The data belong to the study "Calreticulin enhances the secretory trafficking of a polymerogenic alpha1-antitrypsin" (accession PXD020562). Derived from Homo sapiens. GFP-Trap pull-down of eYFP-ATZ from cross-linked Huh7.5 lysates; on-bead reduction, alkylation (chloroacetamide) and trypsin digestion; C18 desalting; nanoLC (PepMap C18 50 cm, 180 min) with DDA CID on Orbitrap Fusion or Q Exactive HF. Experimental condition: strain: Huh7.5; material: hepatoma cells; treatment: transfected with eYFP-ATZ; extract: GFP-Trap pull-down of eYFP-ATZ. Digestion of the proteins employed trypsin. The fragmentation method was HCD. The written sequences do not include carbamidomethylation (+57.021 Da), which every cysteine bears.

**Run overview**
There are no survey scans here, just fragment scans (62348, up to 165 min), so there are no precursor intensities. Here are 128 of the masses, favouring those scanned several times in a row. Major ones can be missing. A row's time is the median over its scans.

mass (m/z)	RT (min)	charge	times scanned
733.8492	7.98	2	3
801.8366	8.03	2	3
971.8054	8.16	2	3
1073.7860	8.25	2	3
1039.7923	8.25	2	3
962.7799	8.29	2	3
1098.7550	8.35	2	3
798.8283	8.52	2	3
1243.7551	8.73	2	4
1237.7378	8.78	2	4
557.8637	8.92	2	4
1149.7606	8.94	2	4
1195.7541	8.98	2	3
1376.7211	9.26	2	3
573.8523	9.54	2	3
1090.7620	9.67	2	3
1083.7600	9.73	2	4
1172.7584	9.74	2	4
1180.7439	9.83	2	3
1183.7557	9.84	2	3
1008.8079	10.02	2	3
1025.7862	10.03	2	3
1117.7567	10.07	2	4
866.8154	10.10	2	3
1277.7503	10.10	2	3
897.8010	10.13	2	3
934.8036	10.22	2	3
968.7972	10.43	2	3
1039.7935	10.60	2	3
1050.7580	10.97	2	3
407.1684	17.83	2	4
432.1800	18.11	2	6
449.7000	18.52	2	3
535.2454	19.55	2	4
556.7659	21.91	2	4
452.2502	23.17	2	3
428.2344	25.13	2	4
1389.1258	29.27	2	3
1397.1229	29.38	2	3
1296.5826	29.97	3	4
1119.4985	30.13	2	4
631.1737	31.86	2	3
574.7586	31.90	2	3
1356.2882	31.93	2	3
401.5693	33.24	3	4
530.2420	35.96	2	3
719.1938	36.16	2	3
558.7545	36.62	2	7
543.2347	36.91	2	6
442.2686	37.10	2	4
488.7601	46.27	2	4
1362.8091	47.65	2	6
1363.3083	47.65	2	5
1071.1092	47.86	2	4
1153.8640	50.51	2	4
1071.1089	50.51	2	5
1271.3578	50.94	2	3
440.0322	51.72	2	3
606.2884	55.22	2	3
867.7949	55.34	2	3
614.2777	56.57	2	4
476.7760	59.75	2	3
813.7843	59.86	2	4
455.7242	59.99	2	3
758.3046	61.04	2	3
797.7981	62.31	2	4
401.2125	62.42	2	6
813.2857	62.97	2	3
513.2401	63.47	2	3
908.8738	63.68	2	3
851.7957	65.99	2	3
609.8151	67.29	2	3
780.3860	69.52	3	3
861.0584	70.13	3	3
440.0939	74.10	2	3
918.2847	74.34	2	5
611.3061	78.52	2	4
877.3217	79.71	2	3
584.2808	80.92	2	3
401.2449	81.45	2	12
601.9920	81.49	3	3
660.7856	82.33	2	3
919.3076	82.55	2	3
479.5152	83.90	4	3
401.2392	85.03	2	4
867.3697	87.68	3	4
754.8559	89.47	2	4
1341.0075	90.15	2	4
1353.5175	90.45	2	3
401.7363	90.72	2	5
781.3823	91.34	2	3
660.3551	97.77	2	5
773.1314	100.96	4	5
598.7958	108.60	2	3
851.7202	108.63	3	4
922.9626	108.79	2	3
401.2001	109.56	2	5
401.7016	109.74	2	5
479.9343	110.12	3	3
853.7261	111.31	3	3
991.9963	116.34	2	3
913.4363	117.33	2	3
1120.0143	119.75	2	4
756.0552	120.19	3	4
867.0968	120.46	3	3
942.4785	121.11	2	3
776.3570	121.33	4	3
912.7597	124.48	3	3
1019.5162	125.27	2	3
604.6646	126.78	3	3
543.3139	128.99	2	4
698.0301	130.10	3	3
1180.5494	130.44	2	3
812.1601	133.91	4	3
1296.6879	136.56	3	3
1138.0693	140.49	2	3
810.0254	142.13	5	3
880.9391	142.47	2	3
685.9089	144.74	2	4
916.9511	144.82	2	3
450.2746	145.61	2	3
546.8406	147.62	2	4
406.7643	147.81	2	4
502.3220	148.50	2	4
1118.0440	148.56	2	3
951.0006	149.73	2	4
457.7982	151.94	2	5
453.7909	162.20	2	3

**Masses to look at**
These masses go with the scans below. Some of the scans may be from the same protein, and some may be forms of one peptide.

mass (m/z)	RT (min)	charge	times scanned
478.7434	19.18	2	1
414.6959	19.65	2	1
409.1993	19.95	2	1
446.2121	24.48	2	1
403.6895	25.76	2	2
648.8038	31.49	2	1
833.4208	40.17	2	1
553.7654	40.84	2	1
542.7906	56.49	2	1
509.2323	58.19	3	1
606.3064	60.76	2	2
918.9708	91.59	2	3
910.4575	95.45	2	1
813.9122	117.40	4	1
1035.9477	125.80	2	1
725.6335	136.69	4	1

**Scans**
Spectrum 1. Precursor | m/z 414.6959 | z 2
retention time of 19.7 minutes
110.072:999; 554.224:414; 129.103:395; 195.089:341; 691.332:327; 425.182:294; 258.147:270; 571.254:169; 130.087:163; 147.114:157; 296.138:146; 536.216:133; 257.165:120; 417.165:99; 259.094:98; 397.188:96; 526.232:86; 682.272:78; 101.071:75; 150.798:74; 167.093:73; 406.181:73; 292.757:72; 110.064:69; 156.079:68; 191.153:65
Best match: HGTEEQK (confidence 0.99)
From: Short/branched chain specific acyl-CoA dehydrogenase, mitochondrial (ACADSB, P45954)
Fragment ions: 101.07 = immonium Q | 110.07 = immonium H | 129.10 = y1-H2O+ | 130.09 = y1-NH3+ | 147.11 = y1+ | 167.09 = a2+ | 195.09 = b2+ | 257.17 = y2-H2O+ | 258.15 = y2-NH3+ | 259.09 = int. EE | 296.14 = b3+ | 397.19 = a4+ | 417.17 = int. GTEE | 425.18 = b4+ | 526.23 = a5+ | 536.22 = b5-H2O+ | 554.22 = b5+ | 691.33 = y6+

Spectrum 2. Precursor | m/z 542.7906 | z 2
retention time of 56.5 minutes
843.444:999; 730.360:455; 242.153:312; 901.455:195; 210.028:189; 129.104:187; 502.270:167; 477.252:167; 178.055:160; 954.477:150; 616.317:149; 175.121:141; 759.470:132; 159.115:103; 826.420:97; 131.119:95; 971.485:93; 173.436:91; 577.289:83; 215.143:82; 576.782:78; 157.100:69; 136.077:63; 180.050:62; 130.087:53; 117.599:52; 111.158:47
Best match: IQLNNPTER (confidence 0.99)
From: Uncharacterized protein KIAA2013 (KIAA2013, Q8IYS2)
Fragment ions: 175.12 = y1+ | 242.15 = b2+ | 477.25 = y8-H2O++ | 502.27 = y4+ | 616.32 = y5+ | 730.36 = y6+ | 826.42 = y7-NH3+ | 843.44 = y7+ | 954.48 = y8-NH3+

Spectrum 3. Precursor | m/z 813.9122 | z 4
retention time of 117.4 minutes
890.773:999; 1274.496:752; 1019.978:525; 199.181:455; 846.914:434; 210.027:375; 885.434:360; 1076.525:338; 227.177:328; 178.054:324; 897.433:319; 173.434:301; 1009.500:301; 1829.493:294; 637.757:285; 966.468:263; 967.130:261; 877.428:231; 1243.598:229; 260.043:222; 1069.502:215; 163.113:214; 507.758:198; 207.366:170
Best match: LLLQDPGNHLINMTSSTTLNLSADRDAGER (confidence 0.60)
From: Ubiquitin conjugation factor E4 A (UBE4A, Q14139), if the peptide is right
Fragment ions: 199.18 = a2+ | 227.18 = b2+ | 846.91 = y16++ | 890.77 = y25+++ | 897.43 = y17++ | 1009.50 = y28+++ | 1019.98 = y19++ | 1076.53 = y20++

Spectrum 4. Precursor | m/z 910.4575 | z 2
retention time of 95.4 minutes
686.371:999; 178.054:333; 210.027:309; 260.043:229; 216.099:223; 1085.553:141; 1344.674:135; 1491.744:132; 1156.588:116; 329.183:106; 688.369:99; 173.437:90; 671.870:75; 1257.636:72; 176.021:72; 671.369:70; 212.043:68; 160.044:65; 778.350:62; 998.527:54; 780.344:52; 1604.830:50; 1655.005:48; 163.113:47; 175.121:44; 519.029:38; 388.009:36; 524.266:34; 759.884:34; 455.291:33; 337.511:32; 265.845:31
Best match: SQIFSTASDN[Ammonia-loss]QPTVTIK (confidence 0.25); SQIFSTASDNQ[Ammonia-loss]PTVTIK (confidence 0.10)
The peaks do not settle the modification site.
From: Endoplasmic reticulum chaperone BiP (HSPA5, P11021), if the peptide is right
Fragment ions (top candidate): 216.10 = b2+ | 329.18 = b3+ | 998.53 = y9+ | 1085.55 = y10+ | 1156.59 = y11+ | 1257.64 = y12+ | 1344.67 = y13+ | 1491.74 = y14+ | 1604.83 = y15+

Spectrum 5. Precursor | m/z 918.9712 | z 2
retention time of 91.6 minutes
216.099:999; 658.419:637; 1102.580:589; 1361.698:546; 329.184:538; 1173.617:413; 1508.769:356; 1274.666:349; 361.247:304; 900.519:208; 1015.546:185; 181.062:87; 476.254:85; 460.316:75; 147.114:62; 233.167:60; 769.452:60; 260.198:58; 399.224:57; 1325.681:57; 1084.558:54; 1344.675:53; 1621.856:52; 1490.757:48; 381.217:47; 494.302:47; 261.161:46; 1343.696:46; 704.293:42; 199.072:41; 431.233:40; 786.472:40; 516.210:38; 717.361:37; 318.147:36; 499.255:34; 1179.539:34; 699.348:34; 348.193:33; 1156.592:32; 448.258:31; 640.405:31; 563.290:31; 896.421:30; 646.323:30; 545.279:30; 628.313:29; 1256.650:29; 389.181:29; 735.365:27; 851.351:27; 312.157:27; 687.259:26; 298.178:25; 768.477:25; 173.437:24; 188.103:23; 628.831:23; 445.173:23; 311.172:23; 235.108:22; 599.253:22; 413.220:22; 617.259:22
Best match: SQIFSTASDNQPTVTIK (confidence 0.99)
From: Endoplasmic reticulum chaperone BiP (HSPA5, P11021)
Fragment ions: 147.11 = y1+ | 188.10 = a2+ | 199.07 = b2-NH3+ | 216.10 = b2+ | 233.17 = int. IF-CO | 235.11 = int. FS | 260.20 = y2+ | 261.16 = int. IF | 298.18 = int. PTV | 311.17 = b3-H2O+ | 312.16 = b3-NH3+ | 329.18 = b3+ | 348.19 = int. IFS | 361.25 = y3+ | 399.22 = int. PTVT | 445.17 = int. SDNQ | 448.26 = a4+ | 460.32 = y4+ | 476.25 = b4+ | 545.28 = b5-H2O+ | 563.29 = b5+ | 628.83 = y12-H2O++ | 640.41 = y6-H2O+ | 646.32 = b6-H2O+ | 658.42 = y6+ | 717.36 = b7-H2O+ | 735.37 = b7+ | 769.45 = y7-NH3+ | 786.47 = y7+ | 900.52 = y8+ | 1015.55 = y9+ | 1102.58 = y10+ | 1156.59 = y11-NH3+ | 1173.62 = y11+ | 1179.54 = b11+ | 1256.65 = y12-H2O+ | 1274.67 = y12+ | 1343.70 = y13-H2O+ | 1344.68 = y13-NH3+ | 1361.70 = y13+ | 1490.76 = y14-H2O+ | 1508.77 = y14+ | 1621.86 = y15+

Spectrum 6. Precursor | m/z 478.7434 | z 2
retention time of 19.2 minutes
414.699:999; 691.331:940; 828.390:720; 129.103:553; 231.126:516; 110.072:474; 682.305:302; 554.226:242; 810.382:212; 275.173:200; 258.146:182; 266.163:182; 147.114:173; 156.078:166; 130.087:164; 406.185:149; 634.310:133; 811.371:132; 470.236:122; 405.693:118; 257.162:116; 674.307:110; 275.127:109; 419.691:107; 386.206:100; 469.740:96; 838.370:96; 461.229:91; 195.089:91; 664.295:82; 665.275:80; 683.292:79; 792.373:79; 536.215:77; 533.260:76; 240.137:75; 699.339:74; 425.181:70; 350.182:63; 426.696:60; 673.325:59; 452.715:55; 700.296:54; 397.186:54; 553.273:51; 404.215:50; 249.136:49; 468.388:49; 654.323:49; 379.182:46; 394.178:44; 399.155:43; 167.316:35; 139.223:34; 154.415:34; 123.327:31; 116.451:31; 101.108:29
Relative to scan 1, the neutral mass is about 128.10 Da heavier. The peaks in common include that scan's y1+ and y6+. Moved by the same mass: scan 1's b4+ to 553.27 (b5+ here).
Best match: KHGTEEQK (confidence 0.99)
From: Short/branched chain specific acyl-CoA dehydrogenase, mitochondrial (ACADSB, P45954)
Fragment ions: 101.11 = a1+ | 110.07 = immonium H | 129.10 = y1-H2O+ | 130.09 = y1-NH3+ | 147.11 = y1+ | 195.09 = int. HG | 249.14 = b2-NH3+ | 257.16 = y2-H2O+ | 258.15 = y2-NH3+ | 266.16 = b2+ | 275.17 = y2+ | 386.21 = y3-H2O+ | 404.22 = y3+ | 405.69 = b7++ | 406.19 = y7-NH3++ | 414.70 = y7++ | 425.18 = int. HGTE | 469.74 = p-H2O++ | 470.24 = p-NH3++ | 533.26 = y4+ | 553.27 = b5+ | 634.31 = y5+ | 673.33 = y6-H2O+ | 674.31 = y6-NH3+ | 691.33 = y6+ | 792.37 = b7-H2O+ | 810.38 = b7+ | 811.37 = y7-NH3+ | 828.39 = y7+

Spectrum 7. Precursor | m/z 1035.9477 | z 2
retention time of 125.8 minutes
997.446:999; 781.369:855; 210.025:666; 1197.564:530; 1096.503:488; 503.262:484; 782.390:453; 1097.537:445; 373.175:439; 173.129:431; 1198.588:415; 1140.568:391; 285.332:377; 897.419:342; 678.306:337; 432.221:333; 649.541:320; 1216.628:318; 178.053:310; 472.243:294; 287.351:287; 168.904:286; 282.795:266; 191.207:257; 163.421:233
Best match: SLGDVDDGDTVTDFMAQER (confidence 0.90)
From: Ribosome-releasing factor 2, mitochondrial (GFM2, Q969S9)
Fragment ions: 173.13 = a2+ | 373.18 = b4+ | 432.22 = y3+ | 472.24 = b5+ | 503.26 = y4+ | 781.37 = y6+ | 997.45 = y8+ | 1096.50 = y9+ | 1197.56 = y10+

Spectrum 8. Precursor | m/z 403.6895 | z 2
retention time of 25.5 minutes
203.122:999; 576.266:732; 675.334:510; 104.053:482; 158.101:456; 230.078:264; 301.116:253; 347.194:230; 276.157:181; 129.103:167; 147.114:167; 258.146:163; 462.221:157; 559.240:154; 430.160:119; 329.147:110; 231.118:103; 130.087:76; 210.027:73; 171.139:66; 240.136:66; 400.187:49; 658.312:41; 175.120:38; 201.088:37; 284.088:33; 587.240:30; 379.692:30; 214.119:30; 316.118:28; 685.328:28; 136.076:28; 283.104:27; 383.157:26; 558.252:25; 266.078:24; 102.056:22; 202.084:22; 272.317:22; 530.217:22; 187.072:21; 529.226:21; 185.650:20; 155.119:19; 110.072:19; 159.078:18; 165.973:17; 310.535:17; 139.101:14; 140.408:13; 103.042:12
Best match: MVNDAEK (confidence 0.99)
From: Endoplasmic reticulum chaperone BiP (HSPA5, P11021)
Fragment ions: 102.06 = immonium E | 104.05 = immonium M | 129.10 = y1-H2O+ | 130.09 = y1-NH3+ | 147.11 = y1+ | 159.08 = int. DA-CO | 187.07 = int. DA | 201.09 = int. AE | 202.08 = int. ND-CO | 203.12 = a2+ | 214.12 = int. VN | 230.08 = int. ND | 231.12 = b2+ | 258.15 = y2-H2O+ | 276.16 = y2+ | 301.12 = int. NDA | 316.12 = int. DAE | 329.15 = int. VND | 347.19 = y3+ | 400.19 = int. VNDA | 430.16 = int. NDAE | 462.22 = y4+ | 558.25 = y5-H2O+ | 559.24 = y5-NH3+ | 576.27 = y5+ | 658.31 = y6-NH3+ | 675.33 = y6+

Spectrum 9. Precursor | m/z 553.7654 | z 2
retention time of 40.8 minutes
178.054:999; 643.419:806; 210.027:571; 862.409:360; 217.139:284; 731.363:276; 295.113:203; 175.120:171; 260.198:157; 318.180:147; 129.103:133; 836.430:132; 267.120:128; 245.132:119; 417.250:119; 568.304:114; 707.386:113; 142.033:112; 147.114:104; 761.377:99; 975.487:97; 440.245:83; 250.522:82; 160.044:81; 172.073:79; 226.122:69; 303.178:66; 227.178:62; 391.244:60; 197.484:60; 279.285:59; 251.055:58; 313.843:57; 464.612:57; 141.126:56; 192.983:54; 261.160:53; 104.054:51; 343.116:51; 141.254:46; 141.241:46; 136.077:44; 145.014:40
Best match: MLMYQHQR (confidence 0.99)
From: tRNA (guanine(26)-N(2))-dimethyltransferase (TRMT1, Q9NXH9)
Fragment ions: 104.05 = immonium M | 136.08 = immonium Y | 175.12 = y1+ | 217.14 = a2+ | 245.13 = b2+ | 303.18 = y2+ | 440.25 = y3+ | 568.30 = y4+ | 731.36 = y5+ | 862.41 = y6+ | 975.49 = y7+

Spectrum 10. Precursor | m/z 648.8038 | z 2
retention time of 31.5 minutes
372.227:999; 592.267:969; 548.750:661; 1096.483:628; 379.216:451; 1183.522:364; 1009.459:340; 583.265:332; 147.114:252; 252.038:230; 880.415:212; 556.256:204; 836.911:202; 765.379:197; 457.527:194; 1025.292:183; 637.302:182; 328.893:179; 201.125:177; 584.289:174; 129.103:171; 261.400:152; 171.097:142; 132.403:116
Best match: LSSEDKETMEK (confidence 0.99)
From: Endoplasmic reticulum chaperone BiP (HSPA5, P11021)
Fragment ions: 129.10 = y1-H2O+ | 147.11 = y1+ | 201.13 = b2+ | 548.75 = y9++ | 583.27 = y10-H2O++ | 592.27 = y10++ | 880.42 = y7+ | 1009.46 = y8+ | 1096.48 = y9+ | 1183.52 = y10+

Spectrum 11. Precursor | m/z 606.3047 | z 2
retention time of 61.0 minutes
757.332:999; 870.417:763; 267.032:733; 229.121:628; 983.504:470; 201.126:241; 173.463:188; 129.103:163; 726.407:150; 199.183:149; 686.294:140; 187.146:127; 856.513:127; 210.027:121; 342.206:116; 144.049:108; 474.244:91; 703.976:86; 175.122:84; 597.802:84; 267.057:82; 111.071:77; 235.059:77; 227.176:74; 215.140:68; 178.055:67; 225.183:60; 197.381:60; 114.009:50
Best match: VEIIAN[Ammonia-loss]DQGNR (confidence 0.50); VEILAN[Ammonia-loss]DQGNR (confidence 0.10); VEIIANDQGN[Ammonia-loss]R (confidence 0.05)
From: Endoplasmic reticulum chaperone BiP (HSPA5, P11021) (or a close relative), if the peptide is right
Fragment ions (top candidate): 175.12 = y1+ | 199.18 = int. II-CO | 201.13 = a2+ | 227.18 = int. II | 229.12 = b2+ | 342.21 = b3+ | 474.24 = y4+ | 597.80 = p-NH3++ | 686.29 = y6+ | 757.33 = y7+ | 870.42 = y8+ | 983.50 = y9+

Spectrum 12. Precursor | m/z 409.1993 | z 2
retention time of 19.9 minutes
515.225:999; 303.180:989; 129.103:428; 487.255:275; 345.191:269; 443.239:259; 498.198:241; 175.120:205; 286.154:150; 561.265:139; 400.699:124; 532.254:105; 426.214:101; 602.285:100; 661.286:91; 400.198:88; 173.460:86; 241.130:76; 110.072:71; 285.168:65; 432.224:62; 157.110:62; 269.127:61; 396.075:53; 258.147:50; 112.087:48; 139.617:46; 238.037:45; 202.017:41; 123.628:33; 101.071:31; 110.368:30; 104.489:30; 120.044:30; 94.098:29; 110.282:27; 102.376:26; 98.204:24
Best match: REGGDQR (confidence 0.99)
From: Glutaminase kidney isoform, mitochondrial (GLS, O94925)
Fragment ions: 101.07 = immonium Q | 112.09 = immonium R-NH3 | 157.11 = y1-H2O+ | 175.12 = y1+ | 269.13 = b2-NH3+ | 285.17 = y2-H2O+ | 286.15 = b2+ | 303.18 = y2+ | 400.20 = b4+ | 498.20 = b5-NH3+ | 515.23 = b5+ | 532.25 = y5+

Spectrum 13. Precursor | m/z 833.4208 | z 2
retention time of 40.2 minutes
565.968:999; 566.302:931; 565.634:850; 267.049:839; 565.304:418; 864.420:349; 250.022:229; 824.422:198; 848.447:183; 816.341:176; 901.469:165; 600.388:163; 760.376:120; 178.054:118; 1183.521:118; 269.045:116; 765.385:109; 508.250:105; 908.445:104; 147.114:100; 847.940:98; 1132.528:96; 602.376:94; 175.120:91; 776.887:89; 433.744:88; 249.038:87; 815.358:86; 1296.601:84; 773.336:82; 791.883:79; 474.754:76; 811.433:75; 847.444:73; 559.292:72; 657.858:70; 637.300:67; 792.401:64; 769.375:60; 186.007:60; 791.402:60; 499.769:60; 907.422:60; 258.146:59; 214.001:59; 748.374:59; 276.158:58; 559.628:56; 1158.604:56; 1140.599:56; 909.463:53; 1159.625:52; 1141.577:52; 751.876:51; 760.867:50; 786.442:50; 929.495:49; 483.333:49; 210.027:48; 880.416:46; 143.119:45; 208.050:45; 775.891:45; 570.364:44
Compared with scan 10, this peptide measures about 369.23 Da heavier. The peaks in common include that scan's y1+, y7+ and y10+. Shifted by that mass, divided by the ion's charge: that scan's b2+ to 570.36 (b6+ here), y10++ to 776.89 (y14++ here).
Best match: LGGK[Methyl]LSSEDKETMEK (confidence 0.85)
From: Endoplasmic reticulum chaperone BiP (HSPA5, P11021)
Fragment ions: 143.12 = a2+ | 147.11 = y1+ | 258.15 = y2-H2O+ | 276.16 = y2+ | 483.33 = b5+ | 508.25 = y4+ | 570.36 = b6+ | 748.37 = y13++ | 760.38 = b14++ | 765.39 = y6+ | 776.89 = y14++ | 786.44 = b8+ | 824.42 = p-H2O++ | 880.42 = y7+ | 901.47 = b9+ | 1140.60 = b11-H2O+ | 1141.58 = b11-NH3+ | 1158.60 = b11+ | 1183.52 = y10+ | 1296.60 = y11+

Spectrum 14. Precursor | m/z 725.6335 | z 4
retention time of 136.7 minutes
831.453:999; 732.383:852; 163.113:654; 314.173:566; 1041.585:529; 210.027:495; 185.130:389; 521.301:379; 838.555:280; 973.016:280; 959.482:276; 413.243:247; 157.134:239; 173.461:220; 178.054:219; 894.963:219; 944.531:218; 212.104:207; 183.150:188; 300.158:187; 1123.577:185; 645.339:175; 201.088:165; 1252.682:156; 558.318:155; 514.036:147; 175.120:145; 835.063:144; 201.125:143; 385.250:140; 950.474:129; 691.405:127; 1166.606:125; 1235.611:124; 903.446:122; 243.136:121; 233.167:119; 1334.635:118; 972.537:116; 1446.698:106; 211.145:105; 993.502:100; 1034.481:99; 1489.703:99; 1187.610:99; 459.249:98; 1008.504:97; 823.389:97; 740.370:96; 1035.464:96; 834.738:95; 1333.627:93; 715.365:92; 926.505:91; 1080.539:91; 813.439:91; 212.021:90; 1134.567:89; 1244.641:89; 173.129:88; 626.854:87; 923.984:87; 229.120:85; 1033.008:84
Best match: LAEVLEAVMPHLDQTPNPLVSSVFHR (confidence 0.99)
From: Ubiquitin conjugation factor E4 A (UBE4A, Q14139)
Fragment ions: 157.13 = a2+ | 175.12 = y1+ | 183.15 = int. PL-CO | 185.13 = b2+ | 201.09 = int. AE | 201.13 = int. EV-CO | 211.15 = int. PL | 212.10 = int. PN | 229.12 = int. EV | 243.14 = int. LE | 300.16 = int. AEV | 314.17 = b3+ | 385.25 = a4+ | 413.24 = b4+ | 459.25 = y3+ | 521.30 = y9++ | 558.32 = y4+ | 626.85 = y11++ | 715.37 = y6-NH3+ | 732.38 = y6+ | 813.44 = y7-H2O+ | 831.45 = y7+ | 923.98 = y16++ | 944.53 = y8+ | 1041.59 = y9+ | 1187.61 = y21++ | 1252.68 = y11+

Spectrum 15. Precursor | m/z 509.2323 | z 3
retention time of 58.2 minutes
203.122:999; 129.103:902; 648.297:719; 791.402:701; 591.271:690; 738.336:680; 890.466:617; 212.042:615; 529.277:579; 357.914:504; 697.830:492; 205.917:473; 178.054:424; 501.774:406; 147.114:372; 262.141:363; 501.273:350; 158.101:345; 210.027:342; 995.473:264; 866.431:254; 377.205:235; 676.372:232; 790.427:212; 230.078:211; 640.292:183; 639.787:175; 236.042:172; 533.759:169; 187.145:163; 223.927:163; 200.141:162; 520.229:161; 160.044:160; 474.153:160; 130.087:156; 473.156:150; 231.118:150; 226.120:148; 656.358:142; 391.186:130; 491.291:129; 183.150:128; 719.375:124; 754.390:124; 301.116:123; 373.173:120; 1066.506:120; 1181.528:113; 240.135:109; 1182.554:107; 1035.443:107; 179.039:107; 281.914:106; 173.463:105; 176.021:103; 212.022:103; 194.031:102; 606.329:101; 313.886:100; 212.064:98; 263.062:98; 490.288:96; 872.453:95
Relative to scan 8, the neutral mass is about 719.31 Da heavier. Recurring here: that scan's b2+ and y1+. Shifted by that mass: that scan's y2+ to 995.47 (y8+ here), y3+ to 1066.51 (y9+ here), y4+ to 1181.53 (y10+ here).
Best match: MVNDAEKFAEEDK (confidence 0.99)
From: Endoplasmic reticulum chaperone BiP (HSPA5, P11021)
Fragment ions: 129.10 = y1-H2O+ | 130.09 = y1-NH3+ | 147.11 = y1+ | 203.12 = a2+ | 231.12 = b2+ | 262.14 = y2+ | 301.12 = int. NDA | 373.17 = y3-H2O+ | 391.19 = y3+ | 520.23 = y4+ | 533.76 = y9++ | 591.27 = y5+ | 639.79 = y11-NH3++ | 640.29 = y11-NH3++ isotope | 648.30 = y11++ | 697.83 = y12++ | 738.34 = y6+ | 866.43 = y7+ | 995.47 = y8+ | 1066.51 = y9+ | 1181.53 = y10+
Probable co-eluting peptide: KVDWLTEK, charge 2, m/z 509.78; its peaks: 377.21 = y3+ | 490.29 = y4+ | 529.28 = b4+ | 676.37 = y5+ | 791.40 = y6+ | 872.45 = b7+ | 890.47 = y7+

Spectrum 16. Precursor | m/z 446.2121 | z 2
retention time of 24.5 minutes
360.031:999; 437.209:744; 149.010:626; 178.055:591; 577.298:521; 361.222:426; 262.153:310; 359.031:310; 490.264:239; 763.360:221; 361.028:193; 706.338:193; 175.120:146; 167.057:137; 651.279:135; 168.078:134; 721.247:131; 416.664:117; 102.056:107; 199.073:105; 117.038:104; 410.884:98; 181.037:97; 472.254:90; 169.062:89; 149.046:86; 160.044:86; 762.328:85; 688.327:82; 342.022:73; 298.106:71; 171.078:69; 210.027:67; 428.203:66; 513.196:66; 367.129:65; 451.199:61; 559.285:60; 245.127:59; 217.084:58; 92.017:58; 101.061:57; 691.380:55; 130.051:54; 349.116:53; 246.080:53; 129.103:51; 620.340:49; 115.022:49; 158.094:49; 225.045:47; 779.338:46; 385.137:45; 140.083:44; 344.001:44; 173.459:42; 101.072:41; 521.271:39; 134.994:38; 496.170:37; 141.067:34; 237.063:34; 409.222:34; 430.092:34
Best match: QGESEVSR (confidence 0.99)
From: Cytoskeleton-associated protein 4 (CKAP4, Q07065)
Fragment ions: 101.07 = a1+ | 102.06 = immonium E | 158.09 = a2+ | 168.08 = b2-H2O+ | 169.06 = b2-NH3+ | 175.12 = y1+ | 245.13 = y2-NH3+ | 262.15 = y2+ | 298.11 = b3-NH3+ | 361.22 = y3+ | 385.14 = b4-NH3+ | 437.21 = p-H2O++ | 472.25 = y4-H2O+ | 490.26 = y4+ | 513.20 = b5-H2O+ | 559.29 = y5-H2O+ | 577.30 = y5+ | 688.33 = y6-H2O+ | 706.34 = y6+ | 763.36 = y7+

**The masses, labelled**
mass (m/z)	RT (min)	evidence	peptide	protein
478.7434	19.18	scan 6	KHGTEEQK	ACADSB
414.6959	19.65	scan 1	HGTEEQK	ACADSB
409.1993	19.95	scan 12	REGGDQR	GLS
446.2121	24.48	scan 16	QGESEVSR	CKAP4
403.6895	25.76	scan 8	MVNDAEK	HSPA5
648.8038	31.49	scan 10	LSSEDKETMEK	HSPA5
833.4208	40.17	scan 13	LGGK[Methyl]LSSEDKETMEK	HSPA5
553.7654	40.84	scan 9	MLMYQHQR	TRMT1
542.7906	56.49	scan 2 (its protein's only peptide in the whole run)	IQLNNPTER	KIAA2013 (rests on one peptide)
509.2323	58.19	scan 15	MVNDAEKFAEEDK	HSPA5
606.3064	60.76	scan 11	VEIIAN[Ammonia-loss]DQGNR (uncertain)	HSPA5 (or a close relative), if the peptide is right
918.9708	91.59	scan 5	SQIFSTASDNQPTVTIK	HSPA5
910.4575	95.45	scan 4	SQIFSTASDN[Ammonia-loss]QPTVTIK (only a guess)	HSPA5, if the peptide is right
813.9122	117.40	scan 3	LLLQDPGNHLINMTSSTTLNLSADRDAGER (uncertain)	UBE4A, if the peptide is right
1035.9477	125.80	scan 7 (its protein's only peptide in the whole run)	SLGDVDDGDTVTDFMAQER	GFM2 (rests on one peptide)
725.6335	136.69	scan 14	LAEVLEAVMPHLDQTPNPLVSSVFHR	UBE4A

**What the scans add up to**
- Scans 1 and 6: 2 peptides of Short/branched chain specific acyl-CoA dehydrogenase, mitochondrial (ACADSB, P45954). These scans cover residues 152-159 of its 432 residues.
- Scans 5, 8, 10, 13 and 15: 5 peptides of Endoplasmic reticulum chaperone BiP (HSPA5, P11021). These scans cover residues 448-464, 541-553 and 582-596 of its 654 residues. Scans 4 and 11 may belong here too.